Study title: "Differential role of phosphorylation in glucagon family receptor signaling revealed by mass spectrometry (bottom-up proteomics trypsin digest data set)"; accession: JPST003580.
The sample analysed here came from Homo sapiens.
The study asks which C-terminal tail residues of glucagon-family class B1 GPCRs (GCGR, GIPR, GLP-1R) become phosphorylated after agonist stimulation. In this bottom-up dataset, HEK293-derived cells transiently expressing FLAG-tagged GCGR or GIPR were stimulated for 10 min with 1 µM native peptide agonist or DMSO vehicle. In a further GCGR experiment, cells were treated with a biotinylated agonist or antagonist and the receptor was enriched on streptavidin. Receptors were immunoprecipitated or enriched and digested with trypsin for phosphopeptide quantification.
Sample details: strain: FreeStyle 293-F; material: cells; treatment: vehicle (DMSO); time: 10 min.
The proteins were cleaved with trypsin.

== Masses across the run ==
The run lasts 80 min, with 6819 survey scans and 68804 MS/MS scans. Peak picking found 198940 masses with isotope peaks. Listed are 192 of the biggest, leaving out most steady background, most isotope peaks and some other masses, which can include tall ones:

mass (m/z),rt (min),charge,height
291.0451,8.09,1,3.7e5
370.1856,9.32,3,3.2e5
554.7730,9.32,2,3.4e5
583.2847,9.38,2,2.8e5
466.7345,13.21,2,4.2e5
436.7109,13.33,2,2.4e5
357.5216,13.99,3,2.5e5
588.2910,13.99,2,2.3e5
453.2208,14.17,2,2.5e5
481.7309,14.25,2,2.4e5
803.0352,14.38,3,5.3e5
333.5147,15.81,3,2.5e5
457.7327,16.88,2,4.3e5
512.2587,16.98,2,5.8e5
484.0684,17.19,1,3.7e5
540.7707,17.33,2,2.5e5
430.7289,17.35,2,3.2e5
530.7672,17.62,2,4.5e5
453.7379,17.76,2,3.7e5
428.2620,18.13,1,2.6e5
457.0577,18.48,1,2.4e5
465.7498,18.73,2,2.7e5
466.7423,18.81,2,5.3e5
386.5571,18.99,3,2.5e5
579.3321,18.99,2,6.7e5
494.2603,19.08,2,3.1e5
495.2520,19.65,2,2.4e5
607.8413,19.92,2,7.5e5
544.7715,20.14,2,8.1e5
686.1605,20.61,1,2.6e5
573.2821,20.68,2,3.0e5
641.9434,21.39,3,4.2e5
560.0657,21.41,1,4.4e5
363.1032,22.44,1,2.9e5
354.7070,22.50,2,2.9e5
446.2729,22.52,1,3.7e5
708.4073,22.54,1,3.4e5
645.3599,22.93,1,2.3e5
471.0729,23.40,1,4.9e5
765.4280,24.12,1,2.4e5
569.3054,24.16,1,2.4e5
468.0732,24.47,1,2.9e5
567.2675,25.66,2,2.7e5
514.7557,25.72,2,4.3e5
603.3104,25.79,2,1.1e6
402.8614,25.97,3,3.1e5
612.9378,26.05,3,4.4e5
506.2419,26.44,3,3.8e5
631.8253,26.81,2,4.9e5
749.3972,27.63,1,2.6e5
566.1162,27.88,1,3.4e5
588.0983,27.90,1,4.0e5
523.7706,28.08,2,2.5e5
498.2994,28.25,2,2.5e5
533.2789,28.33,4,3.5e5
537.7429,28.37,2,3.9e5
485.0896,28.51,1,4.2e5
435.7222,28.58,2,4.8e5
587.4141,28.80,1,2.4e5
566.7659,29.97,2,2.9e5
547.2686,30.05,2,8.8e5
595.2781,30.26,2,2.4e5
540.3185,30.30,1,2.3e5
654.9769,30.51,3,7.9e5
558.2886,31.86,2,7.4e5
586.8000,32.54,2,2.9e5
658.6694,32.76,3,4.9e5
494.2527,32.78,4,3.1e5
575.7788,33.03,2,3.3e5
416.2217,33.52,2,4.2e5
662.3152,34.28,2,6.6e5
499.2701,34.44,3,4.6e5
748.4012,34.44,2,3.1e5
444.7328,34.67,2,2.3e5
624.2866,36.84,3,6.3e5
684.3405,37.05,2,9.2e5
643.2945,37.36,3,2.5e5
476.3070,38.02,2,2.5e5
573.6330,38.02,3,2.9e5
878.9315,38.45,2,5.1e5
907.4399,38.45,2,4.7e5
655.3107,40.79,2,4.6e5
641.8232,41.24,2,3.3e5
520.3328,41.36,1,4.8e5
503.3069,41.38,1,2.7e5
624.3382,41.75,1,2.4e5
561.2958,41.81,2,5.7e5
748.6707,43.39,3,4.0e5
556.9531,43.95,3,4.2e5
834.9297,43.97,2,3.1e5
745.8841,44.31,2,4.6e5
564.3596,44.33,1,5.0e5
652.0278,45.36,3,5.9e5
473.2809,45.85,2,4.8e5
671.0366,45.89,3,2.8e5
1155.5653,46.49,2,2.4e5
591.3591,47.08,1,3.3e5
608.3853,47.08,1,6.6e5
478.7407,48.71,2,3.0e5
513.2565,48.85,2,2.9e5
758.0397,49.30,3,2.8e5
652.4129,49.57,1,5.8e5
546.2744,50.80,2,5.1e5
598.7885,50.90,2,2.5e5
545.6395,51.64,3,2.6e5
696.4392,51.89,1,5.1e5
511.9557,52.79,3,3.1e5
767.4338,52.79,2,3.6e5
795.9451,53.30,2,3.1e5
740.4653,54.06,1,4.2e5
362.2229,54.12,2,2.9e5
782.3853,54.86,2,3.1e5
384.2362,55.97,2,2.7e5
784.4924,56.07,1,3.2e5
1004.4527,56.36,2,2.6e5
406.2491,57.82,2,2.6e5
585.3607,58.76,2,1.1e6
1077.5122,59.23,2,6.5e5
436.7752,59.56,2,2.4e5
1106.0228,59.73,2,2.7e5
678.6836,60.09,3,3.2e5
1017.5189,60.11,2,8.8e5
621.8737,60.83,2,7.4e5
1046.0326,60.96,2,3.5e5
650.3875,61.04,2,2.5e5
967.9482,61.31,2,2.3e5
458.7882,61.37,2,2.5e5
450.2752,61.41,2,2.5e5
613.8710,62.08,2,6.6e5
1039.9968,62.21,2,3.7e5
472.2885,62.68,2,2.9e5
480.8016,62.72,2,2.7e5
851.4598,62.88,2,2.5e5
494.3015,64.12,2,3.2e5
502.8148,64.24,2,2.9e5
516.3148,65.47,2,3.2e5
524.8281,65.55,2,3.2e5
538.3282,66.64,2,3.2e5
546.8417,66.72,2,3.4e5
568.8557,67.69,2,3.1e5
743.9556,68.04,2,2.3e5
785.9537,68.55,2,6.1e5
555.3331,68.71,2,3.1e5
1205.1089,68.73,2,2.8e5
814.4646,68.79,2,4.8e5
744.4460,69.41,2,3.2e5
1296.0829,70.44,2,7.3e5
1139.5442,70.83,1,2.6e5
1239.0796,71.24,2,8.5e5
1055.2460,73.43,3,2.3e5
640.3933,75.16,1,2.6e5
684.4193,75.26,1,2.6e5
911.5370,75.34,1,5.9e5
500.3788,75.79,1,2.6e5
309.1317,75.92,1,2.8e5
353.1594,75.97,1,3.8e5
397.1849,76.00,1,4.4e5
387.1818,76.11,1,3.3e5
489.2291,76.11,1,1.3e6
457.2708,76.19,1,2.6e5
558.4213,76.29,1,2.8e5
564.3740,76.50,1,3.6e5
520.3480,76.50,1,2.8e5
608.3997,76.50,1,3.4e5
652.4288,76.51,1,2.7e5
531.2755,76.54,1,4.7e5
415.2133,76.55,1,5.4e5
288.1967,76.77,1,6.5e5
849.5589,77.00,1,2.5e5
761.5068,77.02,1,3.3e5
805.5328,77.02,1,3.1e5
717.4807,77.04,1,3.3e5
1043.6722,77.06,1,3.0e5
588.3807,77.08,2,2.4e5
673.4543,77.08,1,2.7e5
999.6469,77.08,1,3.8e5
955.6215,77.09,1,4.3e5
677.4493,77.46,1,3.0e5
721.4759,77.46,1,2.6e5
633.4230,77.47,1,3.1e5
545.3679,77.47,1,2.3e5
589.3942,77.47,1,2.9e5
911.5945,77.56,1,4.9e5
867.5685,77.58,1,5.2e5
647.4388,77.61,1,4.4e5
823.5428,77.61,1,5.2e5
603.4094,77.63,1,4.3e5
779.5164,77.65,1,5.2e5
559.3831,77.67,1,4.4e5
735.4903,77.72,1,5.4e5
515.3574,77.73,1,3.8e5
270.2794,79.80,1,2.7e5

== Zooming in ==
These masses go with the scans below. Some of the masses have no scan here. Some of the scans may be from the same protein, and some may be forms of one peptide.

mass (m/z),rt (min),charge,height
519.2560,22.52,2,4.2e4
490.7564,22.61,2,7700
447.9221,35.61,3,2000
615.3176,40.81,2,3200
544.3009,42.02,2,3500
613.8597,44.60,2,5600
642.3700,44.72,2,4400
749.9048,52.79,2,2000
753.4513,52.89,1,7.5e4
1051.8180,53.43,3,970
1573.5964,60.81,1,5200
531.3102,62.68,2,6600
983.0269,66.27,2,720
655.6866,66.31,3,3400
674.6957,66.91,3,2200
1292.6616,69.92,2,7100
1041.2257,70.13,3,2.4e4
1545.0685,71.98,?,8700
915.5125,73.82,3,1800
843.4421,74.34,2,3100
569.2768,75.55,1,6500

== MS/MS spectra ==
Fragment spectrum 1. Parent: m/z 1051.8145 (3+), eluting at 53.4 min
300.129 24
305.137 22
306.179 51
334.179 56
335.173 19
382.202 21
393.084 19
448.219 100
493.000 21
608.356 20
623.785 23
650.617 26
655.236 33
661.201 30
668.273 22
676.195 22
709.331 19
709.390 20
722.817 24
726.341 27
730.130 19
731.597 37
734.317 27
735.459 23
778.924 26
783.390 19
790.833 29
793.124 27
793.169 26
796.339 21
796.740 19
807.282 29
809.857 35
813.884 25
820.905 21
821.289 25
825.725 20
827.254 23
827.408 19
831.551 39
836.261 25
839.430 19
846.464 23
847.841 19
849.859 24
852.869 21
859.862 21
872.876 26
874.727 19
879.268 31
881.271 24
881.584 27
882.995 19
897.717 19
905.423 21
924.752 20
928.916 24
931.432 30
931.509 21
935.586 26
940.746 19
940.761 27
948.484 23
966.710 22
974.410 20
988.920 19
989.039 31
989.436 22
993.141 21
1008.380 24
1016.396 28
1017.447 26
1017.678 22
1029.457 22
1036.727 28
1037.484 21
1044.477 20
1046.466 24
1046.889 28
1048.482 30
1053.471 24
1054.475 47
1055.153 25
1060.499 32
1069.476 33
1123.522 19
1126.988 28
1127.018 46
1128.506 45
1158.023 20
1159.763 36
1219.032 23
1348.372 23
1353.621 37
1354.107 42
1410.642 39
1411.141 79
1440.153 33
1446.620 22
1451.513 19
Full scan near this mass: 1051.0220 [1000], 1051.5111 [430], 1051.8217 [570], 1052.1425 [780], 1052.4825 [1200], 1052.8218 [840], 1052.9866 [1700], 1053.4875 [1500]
Best match: none found

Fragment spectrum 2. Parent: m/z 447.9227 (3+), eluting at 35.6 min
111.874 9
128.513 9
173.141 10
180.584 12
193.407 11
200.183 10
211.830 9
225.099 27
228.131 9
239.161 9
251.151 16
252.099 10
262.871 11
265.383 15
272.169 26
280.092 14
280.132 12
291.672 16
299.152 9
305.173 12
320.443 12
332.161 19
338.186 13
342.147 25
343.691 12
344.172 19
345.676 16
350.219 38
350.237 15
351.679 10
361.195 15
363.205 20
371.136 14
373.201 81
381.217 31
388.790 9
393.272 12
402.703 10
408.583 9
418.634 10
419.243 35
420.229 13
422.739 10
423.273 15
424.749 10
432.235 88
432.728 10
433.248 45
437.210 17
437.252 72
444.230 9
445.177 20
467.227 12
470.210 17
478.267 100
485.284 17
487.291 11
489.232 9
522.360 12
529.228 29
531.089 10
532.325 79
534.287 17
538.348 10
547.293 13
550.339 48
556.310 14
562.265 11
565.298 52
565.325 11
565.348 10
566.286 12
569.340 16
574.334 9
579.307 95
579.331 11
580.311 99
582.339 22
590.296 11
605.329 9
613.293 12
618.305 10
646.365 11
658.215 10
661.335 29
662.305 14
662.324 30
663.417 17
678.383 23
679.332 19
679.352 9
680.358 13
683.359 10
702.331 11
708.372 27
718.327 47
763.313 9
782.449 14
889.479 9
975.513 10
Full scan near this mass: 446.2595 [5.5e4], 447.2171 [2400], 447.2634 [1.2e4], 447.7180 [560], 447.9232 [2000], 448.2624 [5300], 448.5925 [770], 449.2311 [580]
Best match: VIHSILNSPYAK
Confidence: firm, 99%
Close rivals: -
Fragment ions: 332.16 internal PYA, 350.22 b(3), 363.21 y(3)-H2O, 381.22 y(3), 419.24 b(4)-H2O, 437.25 b(4), 478.27 y(4), 532.33 b(5)-H2O, 547.29 y(5)-H2O, 550.34 b(5), 565.30 y(5), 661.34 y(6)-H2O, 662.31 y(6)-NH3, 663.42 b(6), 679.33 y(6), 975.51 y(9)-NH3

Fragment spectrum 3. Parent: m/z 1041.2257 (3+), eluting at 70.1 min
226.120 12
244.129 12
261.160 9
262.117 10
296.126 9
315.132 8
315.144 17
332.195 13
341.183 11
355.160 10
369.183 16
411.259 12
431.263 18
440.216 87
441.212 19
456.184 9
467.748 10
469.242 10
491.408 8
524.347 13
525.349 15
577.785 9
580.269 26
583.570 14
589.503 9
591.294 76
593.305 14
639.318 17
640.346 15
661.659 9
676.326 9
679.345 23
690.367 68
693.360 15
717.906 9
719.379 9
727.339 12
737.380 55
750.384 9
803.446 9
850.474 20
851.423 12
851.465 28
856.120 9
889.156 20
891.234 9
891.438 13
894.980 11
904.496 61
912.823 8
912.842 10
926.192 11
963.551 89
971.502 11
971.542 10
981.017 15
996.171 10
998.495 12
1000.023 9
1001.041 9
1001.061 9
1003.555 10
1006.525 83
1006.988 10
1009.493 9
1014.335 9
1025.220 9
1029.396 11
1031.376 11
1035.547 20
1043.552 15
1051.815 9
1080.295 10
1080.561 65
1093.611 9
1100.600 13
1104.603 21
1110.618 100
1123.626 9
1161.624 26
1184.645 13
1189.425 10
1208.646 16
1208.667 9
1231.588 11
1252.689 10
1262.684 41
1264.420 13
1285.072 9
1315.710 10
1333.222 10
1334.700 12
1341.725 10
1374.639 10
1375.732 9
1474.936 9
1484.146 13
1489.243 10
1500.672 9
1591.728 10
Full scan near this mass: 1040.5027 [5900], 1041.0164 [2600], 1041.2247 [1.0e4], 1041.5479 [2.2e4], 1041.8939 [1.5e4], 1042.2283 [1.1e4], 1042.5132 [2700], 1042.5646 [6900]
Best match: (+57.02)-DPVAPTVLIFPPAADQVATGTVTIVC(+57.02)VANK
Confidence: fair, 70%
Close rivals: -
Fragment ions: 244.13 y(2)-NH3, 261.16 y(2), 315.13 internal ADQ, 332.20 y(3), 341.18 a(3), 355.16 internal PAAD, 369.18 b(3), 411.26 internal PTVL, 431.26 y(4), 440.22 b(4), 524.35 internal PTVLI, 591.29 y(5), 690.37 y(6), 719.38 b(7)-H2O, 737.38 b(7), 803.45 y(7), 850.47 b(8), 904.50 y(8), 963.55 b(9), 1003.56 y(9), 1006.53 y(20)++, 1035.55 precursor-NH3+++, 1104.60 y(10), 1110.62 b(10), 1161.62 y(11), 1184.65 y(23)-NH3++, 1262.68 y(12), 1315.71 y(13)-H2O, 1333.22 y(26)-NH3++, 1341.73 y(26)++

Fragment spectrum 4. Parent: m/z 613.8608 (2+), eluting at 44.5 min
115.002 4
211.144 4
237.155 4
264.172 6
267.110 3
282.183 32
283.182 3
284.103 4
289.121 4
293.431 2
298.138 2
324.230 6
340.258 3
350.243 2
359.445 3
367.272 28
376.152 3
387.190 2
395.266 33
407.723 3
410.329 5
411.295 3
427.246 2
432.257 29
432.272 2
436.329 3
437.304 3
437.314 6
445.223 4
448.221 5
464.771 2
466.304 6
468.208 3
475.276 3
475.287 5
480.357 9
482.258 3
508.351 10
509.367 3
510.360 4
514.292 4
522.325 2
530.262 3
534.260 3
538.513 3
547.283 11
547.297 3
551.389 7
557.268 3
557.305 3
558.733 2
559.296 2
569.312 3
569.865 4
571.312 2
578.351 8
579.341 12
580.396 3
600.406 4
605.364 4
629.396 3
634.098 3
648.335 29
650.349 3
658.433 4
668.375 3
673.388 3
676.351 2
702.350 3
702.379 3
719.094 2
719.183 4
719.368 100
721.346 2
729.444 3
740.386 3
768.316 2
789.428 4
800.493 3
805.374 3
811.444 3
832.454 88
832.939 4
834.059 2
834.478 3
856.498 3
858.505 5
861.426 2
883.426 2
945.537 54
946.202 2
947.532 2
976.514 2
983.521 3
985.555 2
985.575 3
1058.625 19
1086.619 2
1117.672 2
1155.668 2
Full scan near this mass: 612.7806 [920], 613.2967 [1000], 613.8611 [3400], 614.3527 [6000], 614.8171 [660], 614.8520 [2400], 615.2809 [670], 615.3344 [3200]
Best match: APILIATDVASR
Confidence: firm, 99%
Close rivals: -
Fragment ions: 211.14 internal PI, 264.17 b(3)-H2O, 282.18 b(3), 324.23 internal PIL, 340.26 internal ILI, 367.27 a(4), 387.19 internal ATDV, 395.27 b(4), 407.72 y(8)-H2O++, 411.30 internal ILIA, 432.26 y(4), 437.31 internal PILI, 480.36 a(5), 508.35 b(5), 530.26 y(5)-NH3, 547.28 y(5), 648.34 y(6), 702.35 y(7)-NH3, 719.37 y(7), 832.45 y(8), 945.54 y(9), 1058.63 y(10), 1155.67 y(11)

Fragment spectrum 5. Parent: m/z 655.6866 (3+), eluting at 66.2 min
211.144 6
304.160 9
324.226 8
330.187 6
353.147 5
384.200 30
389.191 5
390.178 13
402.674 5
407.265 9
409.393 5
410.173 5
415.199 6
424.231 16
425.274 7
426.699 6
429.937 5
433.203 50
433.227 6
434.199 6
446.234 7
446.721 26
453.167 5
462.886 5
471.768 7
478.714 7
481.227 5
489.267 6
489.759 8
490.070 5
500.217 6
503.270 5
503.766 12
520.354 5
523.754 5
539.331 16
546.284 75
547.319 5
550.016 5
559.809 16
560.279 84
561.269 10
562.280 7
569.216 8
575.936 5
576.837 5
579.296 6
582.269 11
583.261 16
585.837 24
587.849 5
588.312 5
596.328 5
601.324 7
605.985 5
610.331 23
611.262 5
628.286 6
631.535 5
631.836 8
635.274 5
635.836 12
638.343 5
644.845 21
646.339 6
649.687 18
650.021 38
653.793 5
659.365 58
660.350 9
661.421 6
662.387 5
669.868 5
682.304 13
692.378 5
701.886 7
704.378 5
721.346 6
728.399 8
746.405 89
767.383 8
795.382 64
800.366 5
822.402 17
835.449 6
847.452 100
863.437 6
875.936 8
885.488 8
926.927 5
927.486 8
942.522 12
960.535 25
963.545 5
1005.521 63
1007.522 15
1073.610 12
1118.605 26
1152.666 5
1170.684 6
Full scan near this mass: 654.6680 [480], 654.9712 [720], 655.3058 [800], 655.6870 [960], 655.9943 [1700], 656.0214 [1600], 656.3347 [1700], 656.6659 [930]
Best match: IAAEHC(+57.02)IPLLTSLLEER
Confidence: firm, 99%
Close rivals: -
Fragment ions: 211.14 internal IP, 304.16 y(2), 324.23 internal IPL, 330.19 y(5)++, 389.19 b(7)-H2O++, 415.20 y(3)-H2O, 424.23 y(7)++, 425.27 internal PLLT, 433.20 y(3), 446.72 b(8)++, 471.77 y(8)-H2O++, 503.27 b(9)++, 546.28 y(4), 559.81 b(10)++, 576.84 y(10)-H2O++, 585.84 y(10)++, 601.32 b(11)-H2O++, 610.33 b(11)++, 644.85 b(12)-H2O++, 649.69 precursor-H2O+++, 650.02 precursor-NH3+++, 659.37 y(5), 682.30 b(6), 728.40 y(6)-H2O, 746.41 y(6), 767.38 a(7), 795.38 b(7), 847.45 y(7), 942.52 y(8)-H2O, 960.54 y(8), 1005.52 b(9), 1073.61 y(9), 1118.61 b(10), 1152.67 y(10)-H2O, 1170.68 y(10)

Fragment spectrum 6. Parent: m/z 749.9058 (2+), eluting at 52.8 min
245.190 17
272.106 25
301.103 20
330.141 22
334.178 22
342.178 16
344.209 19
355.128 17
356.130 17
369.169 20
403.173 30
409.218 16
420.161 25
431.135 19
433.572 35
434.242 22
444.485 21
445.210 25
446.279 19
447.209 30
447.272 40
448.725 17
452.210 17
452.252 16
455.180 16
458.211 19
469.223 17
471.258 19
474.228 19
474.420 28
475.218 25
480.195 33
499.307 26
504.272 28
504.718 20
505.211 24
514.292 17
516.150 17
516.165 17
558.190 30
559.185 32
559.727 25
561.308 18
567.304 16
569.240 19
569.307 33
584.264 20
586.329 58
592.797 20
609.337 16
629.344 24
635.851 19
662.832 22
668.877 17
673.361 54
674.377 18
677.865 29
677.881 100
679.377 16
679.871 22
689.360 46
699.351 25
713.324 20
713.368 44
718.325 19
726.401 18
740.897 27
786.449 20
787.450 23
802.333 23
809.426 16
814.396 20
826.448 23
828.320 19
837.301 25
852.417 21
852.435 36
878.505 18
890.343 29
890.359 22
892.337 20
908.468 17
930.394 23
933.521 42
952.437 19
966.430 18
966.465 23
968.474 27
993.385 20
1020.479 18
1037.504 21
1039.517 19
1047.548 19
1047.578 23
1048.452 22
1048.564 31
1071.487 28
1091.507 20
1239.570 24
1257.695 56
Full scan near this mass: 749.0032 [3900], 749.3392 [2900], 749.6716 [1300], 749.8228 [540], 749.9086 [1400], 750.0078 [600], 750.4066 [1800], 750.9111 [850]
Best match: (+57.02)-SPPLNFLSSPVQR
Confidence: good, 85%
Close rivals: -
Fragment ions: 434.24 b(4)-H2O, 452.25 b(4), 499.31 y(4), 569.31 y(5)-NH3, 586.33 y(5), 629.34 y(11)++, 668.88 y(12)-H2O++, 673.36 y(6), 677.88 y(12)++, 713.37 b(6), 740.90 precursor-H2O++, 786.45 y(7), 809.43 b(7)-NH3, 826.45 b(7), 933.52 y(8), 1047.55 y(9), 1257.70 y(11)

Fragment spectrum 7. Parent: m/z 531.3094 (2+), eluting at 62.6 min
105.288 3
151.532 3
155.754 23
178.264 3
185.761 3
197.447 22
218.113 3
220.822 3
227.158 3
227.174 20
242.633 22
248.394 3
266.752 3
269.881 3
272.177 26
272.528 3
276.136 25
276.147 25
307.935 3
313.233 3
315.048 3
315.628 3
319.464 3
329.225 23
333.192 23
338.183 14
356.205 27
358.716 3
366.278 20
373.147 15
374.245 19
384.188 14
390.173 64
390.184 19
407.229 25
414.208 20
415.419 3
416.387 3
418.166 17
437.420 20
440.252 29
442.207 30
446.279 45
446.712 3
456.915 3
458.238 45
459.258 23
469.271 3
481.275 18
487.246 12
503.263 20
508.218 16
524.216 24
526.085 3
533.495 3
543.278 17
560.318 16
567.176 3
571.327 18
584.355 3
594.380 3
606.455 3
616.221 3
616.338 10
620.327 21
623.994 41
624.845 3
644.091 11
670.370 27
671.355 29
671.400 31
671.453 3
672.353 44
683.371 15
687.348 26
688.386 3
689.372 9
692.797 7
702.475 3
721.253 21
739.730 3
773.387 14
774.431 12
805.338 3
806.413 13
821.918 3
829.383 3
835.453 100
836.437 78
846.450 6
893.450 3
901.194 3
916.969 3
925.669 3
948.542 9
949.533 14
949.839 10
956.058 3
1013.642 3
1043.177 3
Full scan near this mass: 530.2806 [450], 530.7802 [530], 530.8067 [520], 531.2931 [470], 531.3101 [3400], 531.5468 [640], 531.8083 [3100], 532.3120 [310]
Best match: LLFQNLWK
Confidence: firm, 99%
Close rivals: -
Fragment ions: 227.17 b(2), 333.19 y(2), 374.25 b(3), 446.28 y(3), 560.32 y(4), 616.34 b(5), 671.36 y(5)-NH3, 688.39 y(5), 835.45 y(6), 948.54 y(7)

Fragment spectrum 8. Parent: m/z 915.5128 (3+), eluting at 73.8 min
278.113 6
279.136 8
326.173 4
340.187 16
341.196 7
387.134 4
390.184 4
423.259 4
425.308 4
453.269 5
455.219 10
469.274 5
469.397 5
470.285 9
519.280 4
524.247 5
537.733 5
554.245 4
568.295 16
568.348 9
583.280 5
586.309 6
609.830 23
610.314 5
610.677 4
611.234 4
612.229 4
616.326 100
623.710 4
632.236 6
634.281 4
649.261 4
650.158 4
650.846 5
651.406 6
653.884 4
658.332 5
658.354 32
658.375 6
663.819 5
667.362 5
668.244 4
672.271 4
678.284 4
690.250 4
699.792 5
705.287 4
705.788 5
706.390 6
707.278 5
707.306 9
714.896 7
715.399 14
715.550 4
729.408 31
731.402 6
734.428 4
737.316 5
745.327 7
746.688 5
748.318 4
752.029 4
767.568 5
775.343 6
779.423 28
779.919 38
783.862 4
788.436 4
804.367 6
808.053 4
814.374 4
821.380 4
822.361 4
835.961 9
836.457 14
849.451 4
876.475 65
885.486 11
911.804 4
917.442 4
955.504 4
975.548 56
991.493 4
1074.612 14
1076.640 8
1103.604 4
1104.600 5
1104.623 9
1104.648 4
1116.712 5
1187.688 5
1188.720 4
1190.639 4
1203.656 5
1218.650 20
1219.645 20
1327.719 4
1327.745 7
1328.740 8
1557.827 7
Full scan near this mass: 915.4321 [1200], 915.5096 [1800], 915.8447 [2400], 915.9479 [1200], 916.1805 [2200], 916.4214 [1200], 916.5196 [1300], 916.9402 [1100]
Best match: (+57.02)-AQLVVIAHDVDPIELVVFLPALC(+57.02)R
Confidence: tentative, 50%
Close rivals: -
Fragment ions: 326.17 internal DPI, 340.19 internal PIE, 453.27 internal PIEL, 469.27 b(4), 519.28 y(4), 568.35 b(5), 609.83 b(11)++, 616.33 y(5), 651.41 internal PIELVV, 658.35 b(12)++, 706.39 b(13)-NH3++, 714.90 b(13)++, 729.41 y(6), 779.42 b(14)++, 779.92 b(14)++ isotope, 835.96 b(15)++, 836.46 b(15)++ isotope, 876.48 y(7), 885.49 b(16)++, 975.55 y(8), 1074.61 y(9), 1103.60 b(10), 1104.60 b(10) isotope, 1104.62 b(20)-H2O++, 1187.69 y(10), 1218.65 b(11), 1219.65 b(11) isotope, 1557.83 b(14)

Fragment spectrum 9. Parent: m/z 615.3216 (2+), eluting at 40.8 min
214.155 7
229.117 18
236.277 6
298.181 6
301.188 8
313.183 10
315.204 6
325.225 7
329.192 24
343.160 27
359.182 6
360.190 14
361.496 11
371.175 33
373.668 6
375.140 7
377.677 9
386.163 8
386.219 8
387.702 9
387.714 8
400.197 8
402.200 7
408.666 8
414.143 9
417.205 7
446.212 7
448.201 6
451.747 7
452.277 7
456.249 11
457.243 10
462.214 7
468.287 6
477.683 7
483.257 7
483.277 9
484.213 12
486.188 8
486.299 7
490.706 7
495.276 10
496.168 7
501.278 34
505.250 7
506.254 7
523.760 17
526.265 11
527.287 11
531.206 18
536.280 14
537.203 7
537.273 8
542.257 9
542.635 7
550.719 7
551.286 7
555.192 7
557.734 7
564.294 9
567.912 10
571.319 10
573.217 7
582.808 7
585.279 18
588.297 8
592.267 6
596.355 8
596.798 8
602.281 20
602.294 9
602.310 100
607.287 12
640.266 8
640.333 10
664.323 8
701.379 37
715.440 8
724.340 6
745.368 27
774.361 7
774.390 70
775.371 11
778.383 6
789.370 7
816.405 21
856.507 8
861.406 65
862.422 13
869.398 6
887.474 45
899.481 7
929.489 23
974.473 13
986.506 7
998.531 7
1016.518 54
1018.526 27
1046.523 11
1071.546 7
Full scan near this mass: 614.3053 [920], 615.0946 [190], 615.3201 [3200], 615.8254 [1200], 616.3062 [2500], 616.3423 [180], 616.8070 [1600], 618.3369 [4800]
Best match: (+57.02)-GVEIC(+57.02)IATPGR
Confidence: fair, 65%
Close rivals: -
Fragment ions: 329.19 y(3), 343.16 b(3), 387.70 y(7)++, 456.25 b(4), 501.28 y(5), 596.36 y(6)-H2O, 774.39 y(7), 887.47 y(8), 1016.52 y(9)

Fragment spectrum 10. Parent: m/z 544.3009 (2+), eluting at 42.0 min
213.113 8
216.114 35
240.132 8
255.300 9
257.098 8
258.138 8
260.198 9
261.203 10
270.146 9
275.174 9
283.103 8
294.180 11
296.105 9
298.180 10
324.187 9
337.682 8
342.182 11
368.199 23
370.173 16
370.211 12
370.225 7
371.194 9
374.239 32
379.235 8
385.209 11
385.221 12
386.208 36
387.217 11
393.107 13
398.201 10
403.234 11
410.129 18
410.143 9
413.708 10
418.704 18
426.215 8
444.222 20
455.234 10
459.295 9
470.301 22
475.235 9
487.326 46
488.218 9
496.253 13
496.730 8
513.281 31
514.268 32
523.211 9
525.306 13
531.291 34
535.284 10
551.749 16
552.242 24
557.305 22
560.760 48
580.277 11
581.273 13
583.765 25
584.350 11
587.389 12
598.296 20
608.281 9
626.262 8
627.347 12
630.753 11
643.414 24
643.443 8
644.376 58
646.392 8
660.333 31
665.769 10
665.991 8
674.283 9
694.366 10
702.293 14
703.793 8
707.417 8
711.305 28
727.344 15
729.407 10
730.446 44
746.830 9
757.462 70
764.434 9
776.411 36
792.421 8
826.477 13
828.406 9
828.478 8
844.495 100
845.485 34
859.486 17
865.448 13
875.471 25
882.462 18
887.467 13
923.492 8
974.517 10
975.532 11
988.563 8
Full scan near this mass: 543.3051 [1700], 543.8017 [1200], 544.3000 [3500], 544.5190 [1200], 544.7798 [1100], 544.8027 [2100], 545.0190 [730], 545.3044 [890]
Best match: (+57.02)-WSLLQQQK
Confidence: good, 90%
Close rivals: -
Fragment ions: 216.11 a(1), 275.17 y(2), 370.21 internal LQQ, 379.24 y(6)++, 385.22 y(3)-H2O, 386.21 y(3)-NH3, 403.23 y(3), 426.22 b(3)-H2O, 444.22 b(3), 513.28 y(4)-H2O, 514.27 y(4)-NH3, 531.29 y(4), 557.31 b(4), 627.35 y(5)-NH3, 644.38 y(5), 757.46 y(6), 826.48 y(7)-H2O, 844.50 y(7), 923.49 b(7)-H2O

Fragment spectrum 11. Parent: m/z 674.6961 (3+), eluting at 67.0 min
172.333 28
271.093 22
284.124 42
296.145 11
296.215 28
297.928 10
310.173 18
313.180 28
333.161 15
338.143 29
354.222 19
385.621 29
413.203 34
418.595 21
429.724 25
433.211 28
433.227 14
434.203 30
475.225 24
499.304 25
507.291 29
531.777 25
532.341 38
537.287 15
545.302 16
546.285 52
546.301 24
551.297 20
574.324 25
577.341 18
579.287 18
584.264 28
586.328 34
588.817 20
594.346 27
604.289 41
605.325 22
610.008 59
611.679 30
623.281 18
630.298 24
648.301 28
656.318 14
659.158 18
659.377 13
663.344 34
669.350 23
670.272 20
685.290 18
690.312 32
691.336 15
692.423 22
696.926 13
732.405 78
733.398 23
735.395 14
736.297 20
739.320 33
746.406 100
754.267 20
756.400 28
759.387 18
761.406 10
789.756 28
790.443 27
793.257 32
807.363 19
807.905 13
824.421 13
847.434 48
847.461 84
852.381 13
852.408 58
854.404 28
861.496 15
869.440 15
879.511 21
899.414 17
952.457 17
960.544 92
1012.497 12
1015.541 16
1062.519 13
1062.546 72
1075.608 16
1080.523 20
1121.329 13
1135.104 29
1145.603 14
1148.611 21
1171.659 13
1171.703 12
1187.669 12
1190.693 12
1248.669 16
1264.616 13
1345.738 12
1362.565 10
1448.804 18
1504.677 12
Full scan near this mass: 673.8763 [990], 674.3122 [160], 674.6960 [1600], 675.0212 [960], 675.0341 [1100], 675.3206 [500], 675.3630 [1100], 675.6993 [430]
Best match: (+57.02)-IAAEHC(+57.02)IPLLTSLLEER
Confidence: tentative, 50%
Close rivals: IAAEH(+57.02)C(+57.02)IPLLTSLLEER - speculative, 15%
Fragment ions, assuming the first: 433.21 y(3), 475.23 b(8)++, 531.78 b(9)++, 546.29 y(4), 551.30 a(5), 577.34 y(10)-NH3++, 579.29 b(5), 659.38 y(5), 739.32 b(6), 746.41 y(6), 847.46 y(7), 852.41 b(7), 960.54 y(8), 1062.55 b(9)

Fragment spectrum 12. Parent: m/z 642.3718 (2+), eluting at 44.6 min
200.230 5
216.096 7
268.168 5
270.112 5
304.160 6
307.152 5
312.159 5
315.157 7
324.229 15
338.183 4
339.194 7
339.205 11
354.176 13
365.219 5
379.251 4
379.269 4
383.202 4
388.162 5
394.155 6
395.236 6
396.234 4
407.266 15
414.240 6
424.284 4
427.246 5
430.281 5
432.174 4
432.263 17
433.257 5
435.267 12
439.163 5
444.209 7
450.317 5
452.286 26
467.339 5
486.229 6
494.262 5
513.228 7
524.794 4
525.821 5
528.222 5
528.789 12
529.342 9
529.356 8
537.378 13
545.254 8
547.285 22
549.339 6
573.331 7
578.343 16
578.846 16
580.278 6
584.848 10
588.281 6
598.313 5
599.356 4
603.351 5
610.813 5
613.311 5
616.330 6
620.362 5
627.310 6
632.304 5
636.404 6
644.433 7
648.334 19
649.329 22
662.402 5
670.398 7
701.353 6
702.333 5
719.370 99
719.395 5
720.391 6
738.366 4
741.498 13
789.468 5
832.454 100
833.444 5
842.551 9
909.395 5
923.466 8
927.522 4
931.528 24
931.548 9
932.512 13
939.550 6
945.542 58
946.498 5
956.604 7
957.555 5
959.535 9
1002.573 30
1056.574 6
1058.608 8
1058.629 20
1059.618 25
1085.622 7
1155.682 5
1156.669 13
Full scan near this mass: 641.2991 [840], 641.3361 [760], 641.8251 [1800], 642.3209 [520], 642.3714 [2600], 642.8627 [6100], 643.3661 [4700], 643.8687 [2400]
Relative to scan 4, the neutral mass is about 57.02 Da heavier. The peaks in common include that scan's y(4), y(5), y(6), y(7), y(8), y(9), y(10) and y(11). Shifted by that mass: that scan's b(3) to 339.21, b(4) to 452.29.
Best match: (+57.02)-APILIATDVASR
Confidence: good, 85%
Close rivals: -
Fragment ions: 324.23 internal PIL, 339.21 b(3), 432.26 y(4), 452.29 b(4), 547.29 y(5), 578.34 y(11)++, 578.85 y(11)++ isotope, 636.40 b(6), 648.33 y(6), 701.35 y(7)-H2O, 719.37 y(7), 832.45 y(8), 927.52 y(9)-H2O, 945.54 y(9), 1058.63 y(10), 1155.68 y(11)

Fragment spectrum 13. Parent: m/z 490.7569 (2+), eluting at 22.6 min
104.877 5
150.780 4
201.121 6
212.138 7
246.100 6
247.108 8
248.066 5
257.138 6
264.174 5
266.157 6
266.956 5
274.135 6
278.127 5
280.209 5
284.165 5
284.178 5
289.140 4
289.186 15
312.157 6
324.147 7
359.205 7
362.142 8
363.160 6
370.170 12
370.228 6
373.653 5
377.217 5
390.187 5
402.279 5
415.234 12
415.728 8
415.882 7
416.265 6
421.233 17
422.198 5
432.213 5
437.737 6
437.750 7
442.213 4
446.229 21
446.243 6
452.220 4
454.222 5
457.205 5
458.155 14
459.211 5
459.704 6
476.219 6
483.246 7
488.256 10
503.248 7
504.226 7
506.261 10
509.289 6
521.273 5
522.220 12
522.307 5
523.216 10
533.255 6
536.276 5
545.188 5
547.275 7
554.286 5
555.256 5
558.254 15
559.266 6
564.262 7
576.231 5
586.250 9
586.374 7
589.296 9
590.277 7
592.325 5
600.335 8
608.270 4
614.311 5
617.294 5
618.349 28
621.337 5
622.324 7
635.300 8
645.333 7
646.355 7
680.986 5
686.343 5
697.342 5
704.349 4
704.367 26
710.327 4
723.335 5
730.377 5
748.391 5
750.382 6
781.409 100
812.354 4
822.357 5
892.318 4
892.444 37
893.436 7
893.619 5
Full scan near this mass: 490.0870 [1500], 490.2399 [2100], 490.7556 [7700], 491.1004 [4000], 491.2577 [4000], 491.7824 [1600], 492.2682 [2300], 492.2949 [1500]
Best match: AQYESLAAK
Confidence: fair, 80%
Close rivals: AQYESIAAK - speculative, 10%
Fragment ions, assuming the first: 201.12 y(2)-NH3, 289.19 y(3), 363.16 b(3), 402.28 y(4), 446.23 y(8)-H2O++, 600.34 y(6)-H2O, 618.35 y(6), 781.41 y(7), 892.44 y(8)-NH3

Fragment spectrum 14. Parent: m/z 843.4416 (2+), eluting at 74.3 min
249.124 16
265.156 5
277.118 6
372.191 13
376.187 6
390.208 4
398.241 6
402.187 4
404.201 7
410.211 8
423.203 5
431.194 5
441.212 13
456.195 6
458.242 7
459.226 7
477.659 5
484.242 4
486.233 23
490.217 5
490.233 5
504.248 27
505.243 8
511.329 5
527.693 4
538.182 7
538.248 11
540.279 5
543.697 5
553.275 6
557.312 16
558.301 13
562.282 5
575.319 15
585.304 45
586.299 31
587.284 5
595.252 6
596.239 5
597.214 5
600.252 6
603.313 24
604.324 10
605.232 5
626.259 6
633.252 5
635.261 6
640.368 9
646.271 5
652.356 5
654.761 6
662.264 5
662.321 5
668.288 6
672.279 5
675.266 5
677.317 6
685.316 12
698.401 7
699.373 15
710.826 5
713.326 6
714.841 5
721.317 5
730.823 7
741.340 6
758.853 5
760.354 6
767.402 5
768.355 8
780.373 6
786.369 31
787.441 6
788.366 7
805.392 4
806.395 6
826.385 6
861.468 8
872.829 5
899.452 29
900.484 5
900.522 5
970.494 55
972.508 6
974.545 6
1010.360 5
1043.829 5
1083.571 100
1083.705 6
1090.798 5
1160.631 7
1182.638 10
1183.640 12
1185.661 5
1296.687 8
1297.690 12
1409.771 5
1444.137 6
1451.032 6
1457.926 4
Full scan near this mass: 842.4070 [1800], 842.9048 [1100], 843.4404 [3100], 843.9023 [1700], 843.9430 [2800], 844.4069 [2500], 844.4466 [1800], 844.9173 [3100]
Best match: EFLNVLALTFEDFK
Confidence: firm, 99%
Close rivals: -
Fragment ions: 249.12 a(2), 277.12 b(2), 372.19 b(3)-H2O, 390.21 b(3), 398.24 internal NVLA, 486.23 b(4)-H2O, 504.25 b(4), 538.25 y(4), 575.32 a(5), 585.30 b(5)-H2O, 586.30 b(5)-NH3, 603.31 b(5), 668.29 y(5)-NH3, 685.32 y(5), 698.40 b(6)-H2O, 699.37 b(6)-NH3, 768.36 y(6)-H2O, 786.37 y(6), 787.44 b(7), 899.45 y(7), 900.52 b(8), 970.49 y(8), 1083.57 y(9), 1182.64 y(10), 1183.64 y(10) isotope, 1296.69 y(11), 1297.69 y(11) isotope, 1409.77 y(12)

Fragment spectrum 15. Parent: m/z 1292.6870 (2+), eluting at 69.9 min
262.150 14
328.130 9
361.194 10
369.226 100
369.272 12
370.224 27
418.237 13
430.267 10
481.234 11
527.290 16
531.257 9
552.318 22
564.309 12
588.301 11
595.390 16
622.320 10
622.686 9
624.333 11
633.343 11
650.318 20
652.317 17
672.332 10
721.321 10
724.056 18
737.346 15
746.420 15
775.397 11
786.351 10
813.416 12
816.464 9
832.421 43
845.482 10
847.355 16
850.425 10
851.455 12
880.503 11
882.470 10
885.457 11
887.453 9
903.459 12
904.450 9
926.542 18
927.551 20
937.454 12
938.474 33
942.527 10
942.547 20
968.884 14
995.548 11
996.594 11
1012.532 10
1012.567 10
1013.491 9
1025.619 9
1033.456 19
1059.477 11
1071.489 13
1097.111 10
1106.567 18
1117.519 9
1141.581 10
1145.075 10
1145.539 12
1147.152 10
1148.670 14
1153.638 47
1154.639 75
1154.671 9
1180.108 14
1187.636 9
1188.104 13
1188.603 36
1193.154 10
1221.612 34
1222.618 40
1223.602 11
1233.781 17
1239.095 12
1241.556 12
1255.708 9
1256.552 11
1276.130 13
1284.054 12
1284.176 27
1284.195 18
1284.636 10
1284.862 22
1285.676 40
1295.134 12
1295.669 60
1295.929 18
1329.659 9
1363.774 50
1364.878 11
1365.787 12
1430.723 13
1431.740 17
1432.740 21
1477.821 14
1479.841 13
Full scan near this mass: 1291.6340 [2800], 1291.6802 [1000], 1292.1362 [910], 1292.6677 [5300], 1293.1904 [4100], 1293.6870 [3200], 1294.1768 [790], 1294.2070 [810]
Best match: (+57.02)-FSTSGLSISGLNPLPNPSYLLPPR
Confidence: fair, 70%
Close rivals: -
Fragment ions: 369.23 y(3), 595.39 y(5), 622.32 a(6), 650.32 b(6), 672.33 internal PNPSYL, 737.35 b(7), 832.42 b(8)-H2O, 845.48 y(7), 850.43 b(8), 937.45 b(9), 942.55 y(8), 1147.15 y(22)++, 1153.64 y(10), 1221.61 b(12), 1222.62 b(12) isotope, 1284.18 precursor-NH3++, 1363.77 y(12), 1431.74 b(14), 1432.74 b(14) isotope, 1477.82 y(13)

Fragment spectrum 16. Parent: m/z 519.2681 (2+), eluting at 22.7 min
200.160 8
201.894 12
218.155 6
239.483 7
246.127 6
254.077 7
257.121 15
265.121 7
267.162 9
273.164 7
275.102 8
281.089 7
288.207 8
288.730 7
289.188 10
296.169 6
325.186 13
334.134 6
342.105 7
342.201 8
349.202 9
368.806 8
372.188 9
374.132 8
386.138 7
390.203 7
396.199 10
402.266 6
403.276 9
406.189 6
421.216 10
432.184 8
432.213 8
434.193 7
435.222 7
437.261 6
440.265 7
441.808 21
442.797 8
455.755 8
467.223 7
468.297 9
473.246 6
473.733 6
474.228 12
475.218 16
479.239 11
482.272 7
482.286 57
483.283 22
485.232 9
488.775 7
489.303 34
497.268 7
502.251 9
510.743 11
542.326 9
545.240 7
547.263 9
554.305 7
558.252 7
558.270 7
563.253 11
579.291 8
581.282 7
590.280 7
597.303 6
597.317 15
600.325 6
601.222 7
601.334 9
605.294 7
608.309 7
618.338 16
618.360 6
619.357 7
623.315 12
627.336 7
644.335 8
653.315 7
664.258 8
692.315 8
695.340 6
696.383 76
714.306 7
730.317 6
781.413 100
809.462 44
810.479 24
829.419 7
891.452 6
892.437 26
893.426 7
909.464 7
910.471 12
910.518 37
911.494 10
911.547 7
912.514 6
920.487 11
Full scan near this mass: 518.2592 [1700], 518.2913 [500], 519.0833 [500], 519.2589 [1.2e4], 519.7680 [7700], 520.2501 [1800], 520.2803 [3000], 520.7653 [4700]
Best match: (+57.02)-AQYESLAAK
Confidence: fair, 70%
Close rivals: (+57.02)-AQYESIAAK - speculative, 20%
Fragment ions, assuming the first: 257.12 b(2), 289.19 y(3), 402.27 y(4), 489.30 y(5), 600.33 y(6)-H2O, 618.34 y(6), 781.41 y(7), 891.45 y(8)-H2O, 892.44 y(8)-NH3, 909.46 y(8)

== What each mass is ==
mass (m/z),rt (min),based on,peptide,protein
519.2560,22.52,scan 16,(+57.02)-AQYESLAAK (I or L uncertain),INA (or a close relative)
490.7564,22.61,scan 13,AQYESLAAK (I or L uncertain),INA (or a close relative)
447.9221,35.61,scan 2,VIHSILNSPYAK,TUBG1 (or a close relative)
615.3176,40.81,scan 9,(+57.02)-GVEIC(+57.02)IATPGR (uncertain),"DDX5 (or a close relative), if the peptide is right"
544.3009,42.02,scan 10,(+57.02)-WSLLQQQK,KRT8 (or a close relative)
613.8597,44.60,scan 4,APILIATDVASR,DDX5 (or a close relative)
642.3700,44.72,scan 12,(+57.02)-APILIATDVASR,DDX5 (or a close relative)
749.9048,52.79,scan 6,(+57.02)-SPPLNFLSSPVQR,XPO4
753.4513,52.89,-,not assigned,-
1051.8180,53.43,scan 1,not assigned,-
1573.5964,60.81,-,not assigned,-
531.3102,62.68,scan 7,LLFQNLWK,EIF4E2
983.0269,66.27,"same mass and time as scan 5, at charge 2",IAAEHC(+57.02)IPLLTSLLEER,XPO4
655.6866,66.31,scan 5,IAAEHC(+57.02)IPLLTSLLEER,XPO4
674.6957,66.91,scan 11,(+57.02)-IAAEHC(+57.02)IPLLTSLLEER (only a guess),"XPO4, if the peptide is right"
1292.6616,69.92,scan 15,(+57.02)-FSTSGLSISGLNPLPNPSYLLPPR (uncertain),"INA, if the peptide is right"
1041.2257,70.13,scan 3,(+57.02)-DPVAPTVLIFPPAADQVATGTVTIVC(+57.02)VANK (uncertain),-
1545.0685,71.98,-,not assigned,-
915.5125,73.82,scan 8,(+57.02)-AQLVVIAHDVDPIELVVFLPALC(+57.02)R (only a guess),"RPL7A, if the peptide is right"
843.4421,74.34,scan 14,EFLNVLALTFEDFK,VPS8
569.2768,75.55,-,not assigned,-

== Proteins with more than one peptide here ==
- Scans 5 and 6: 2 peptides of Exportin-4 (XPO4, Q9C0E2). These scans cover residues 487-503 and 737-749 of its 1151 residues. Scan 11 may belong here too.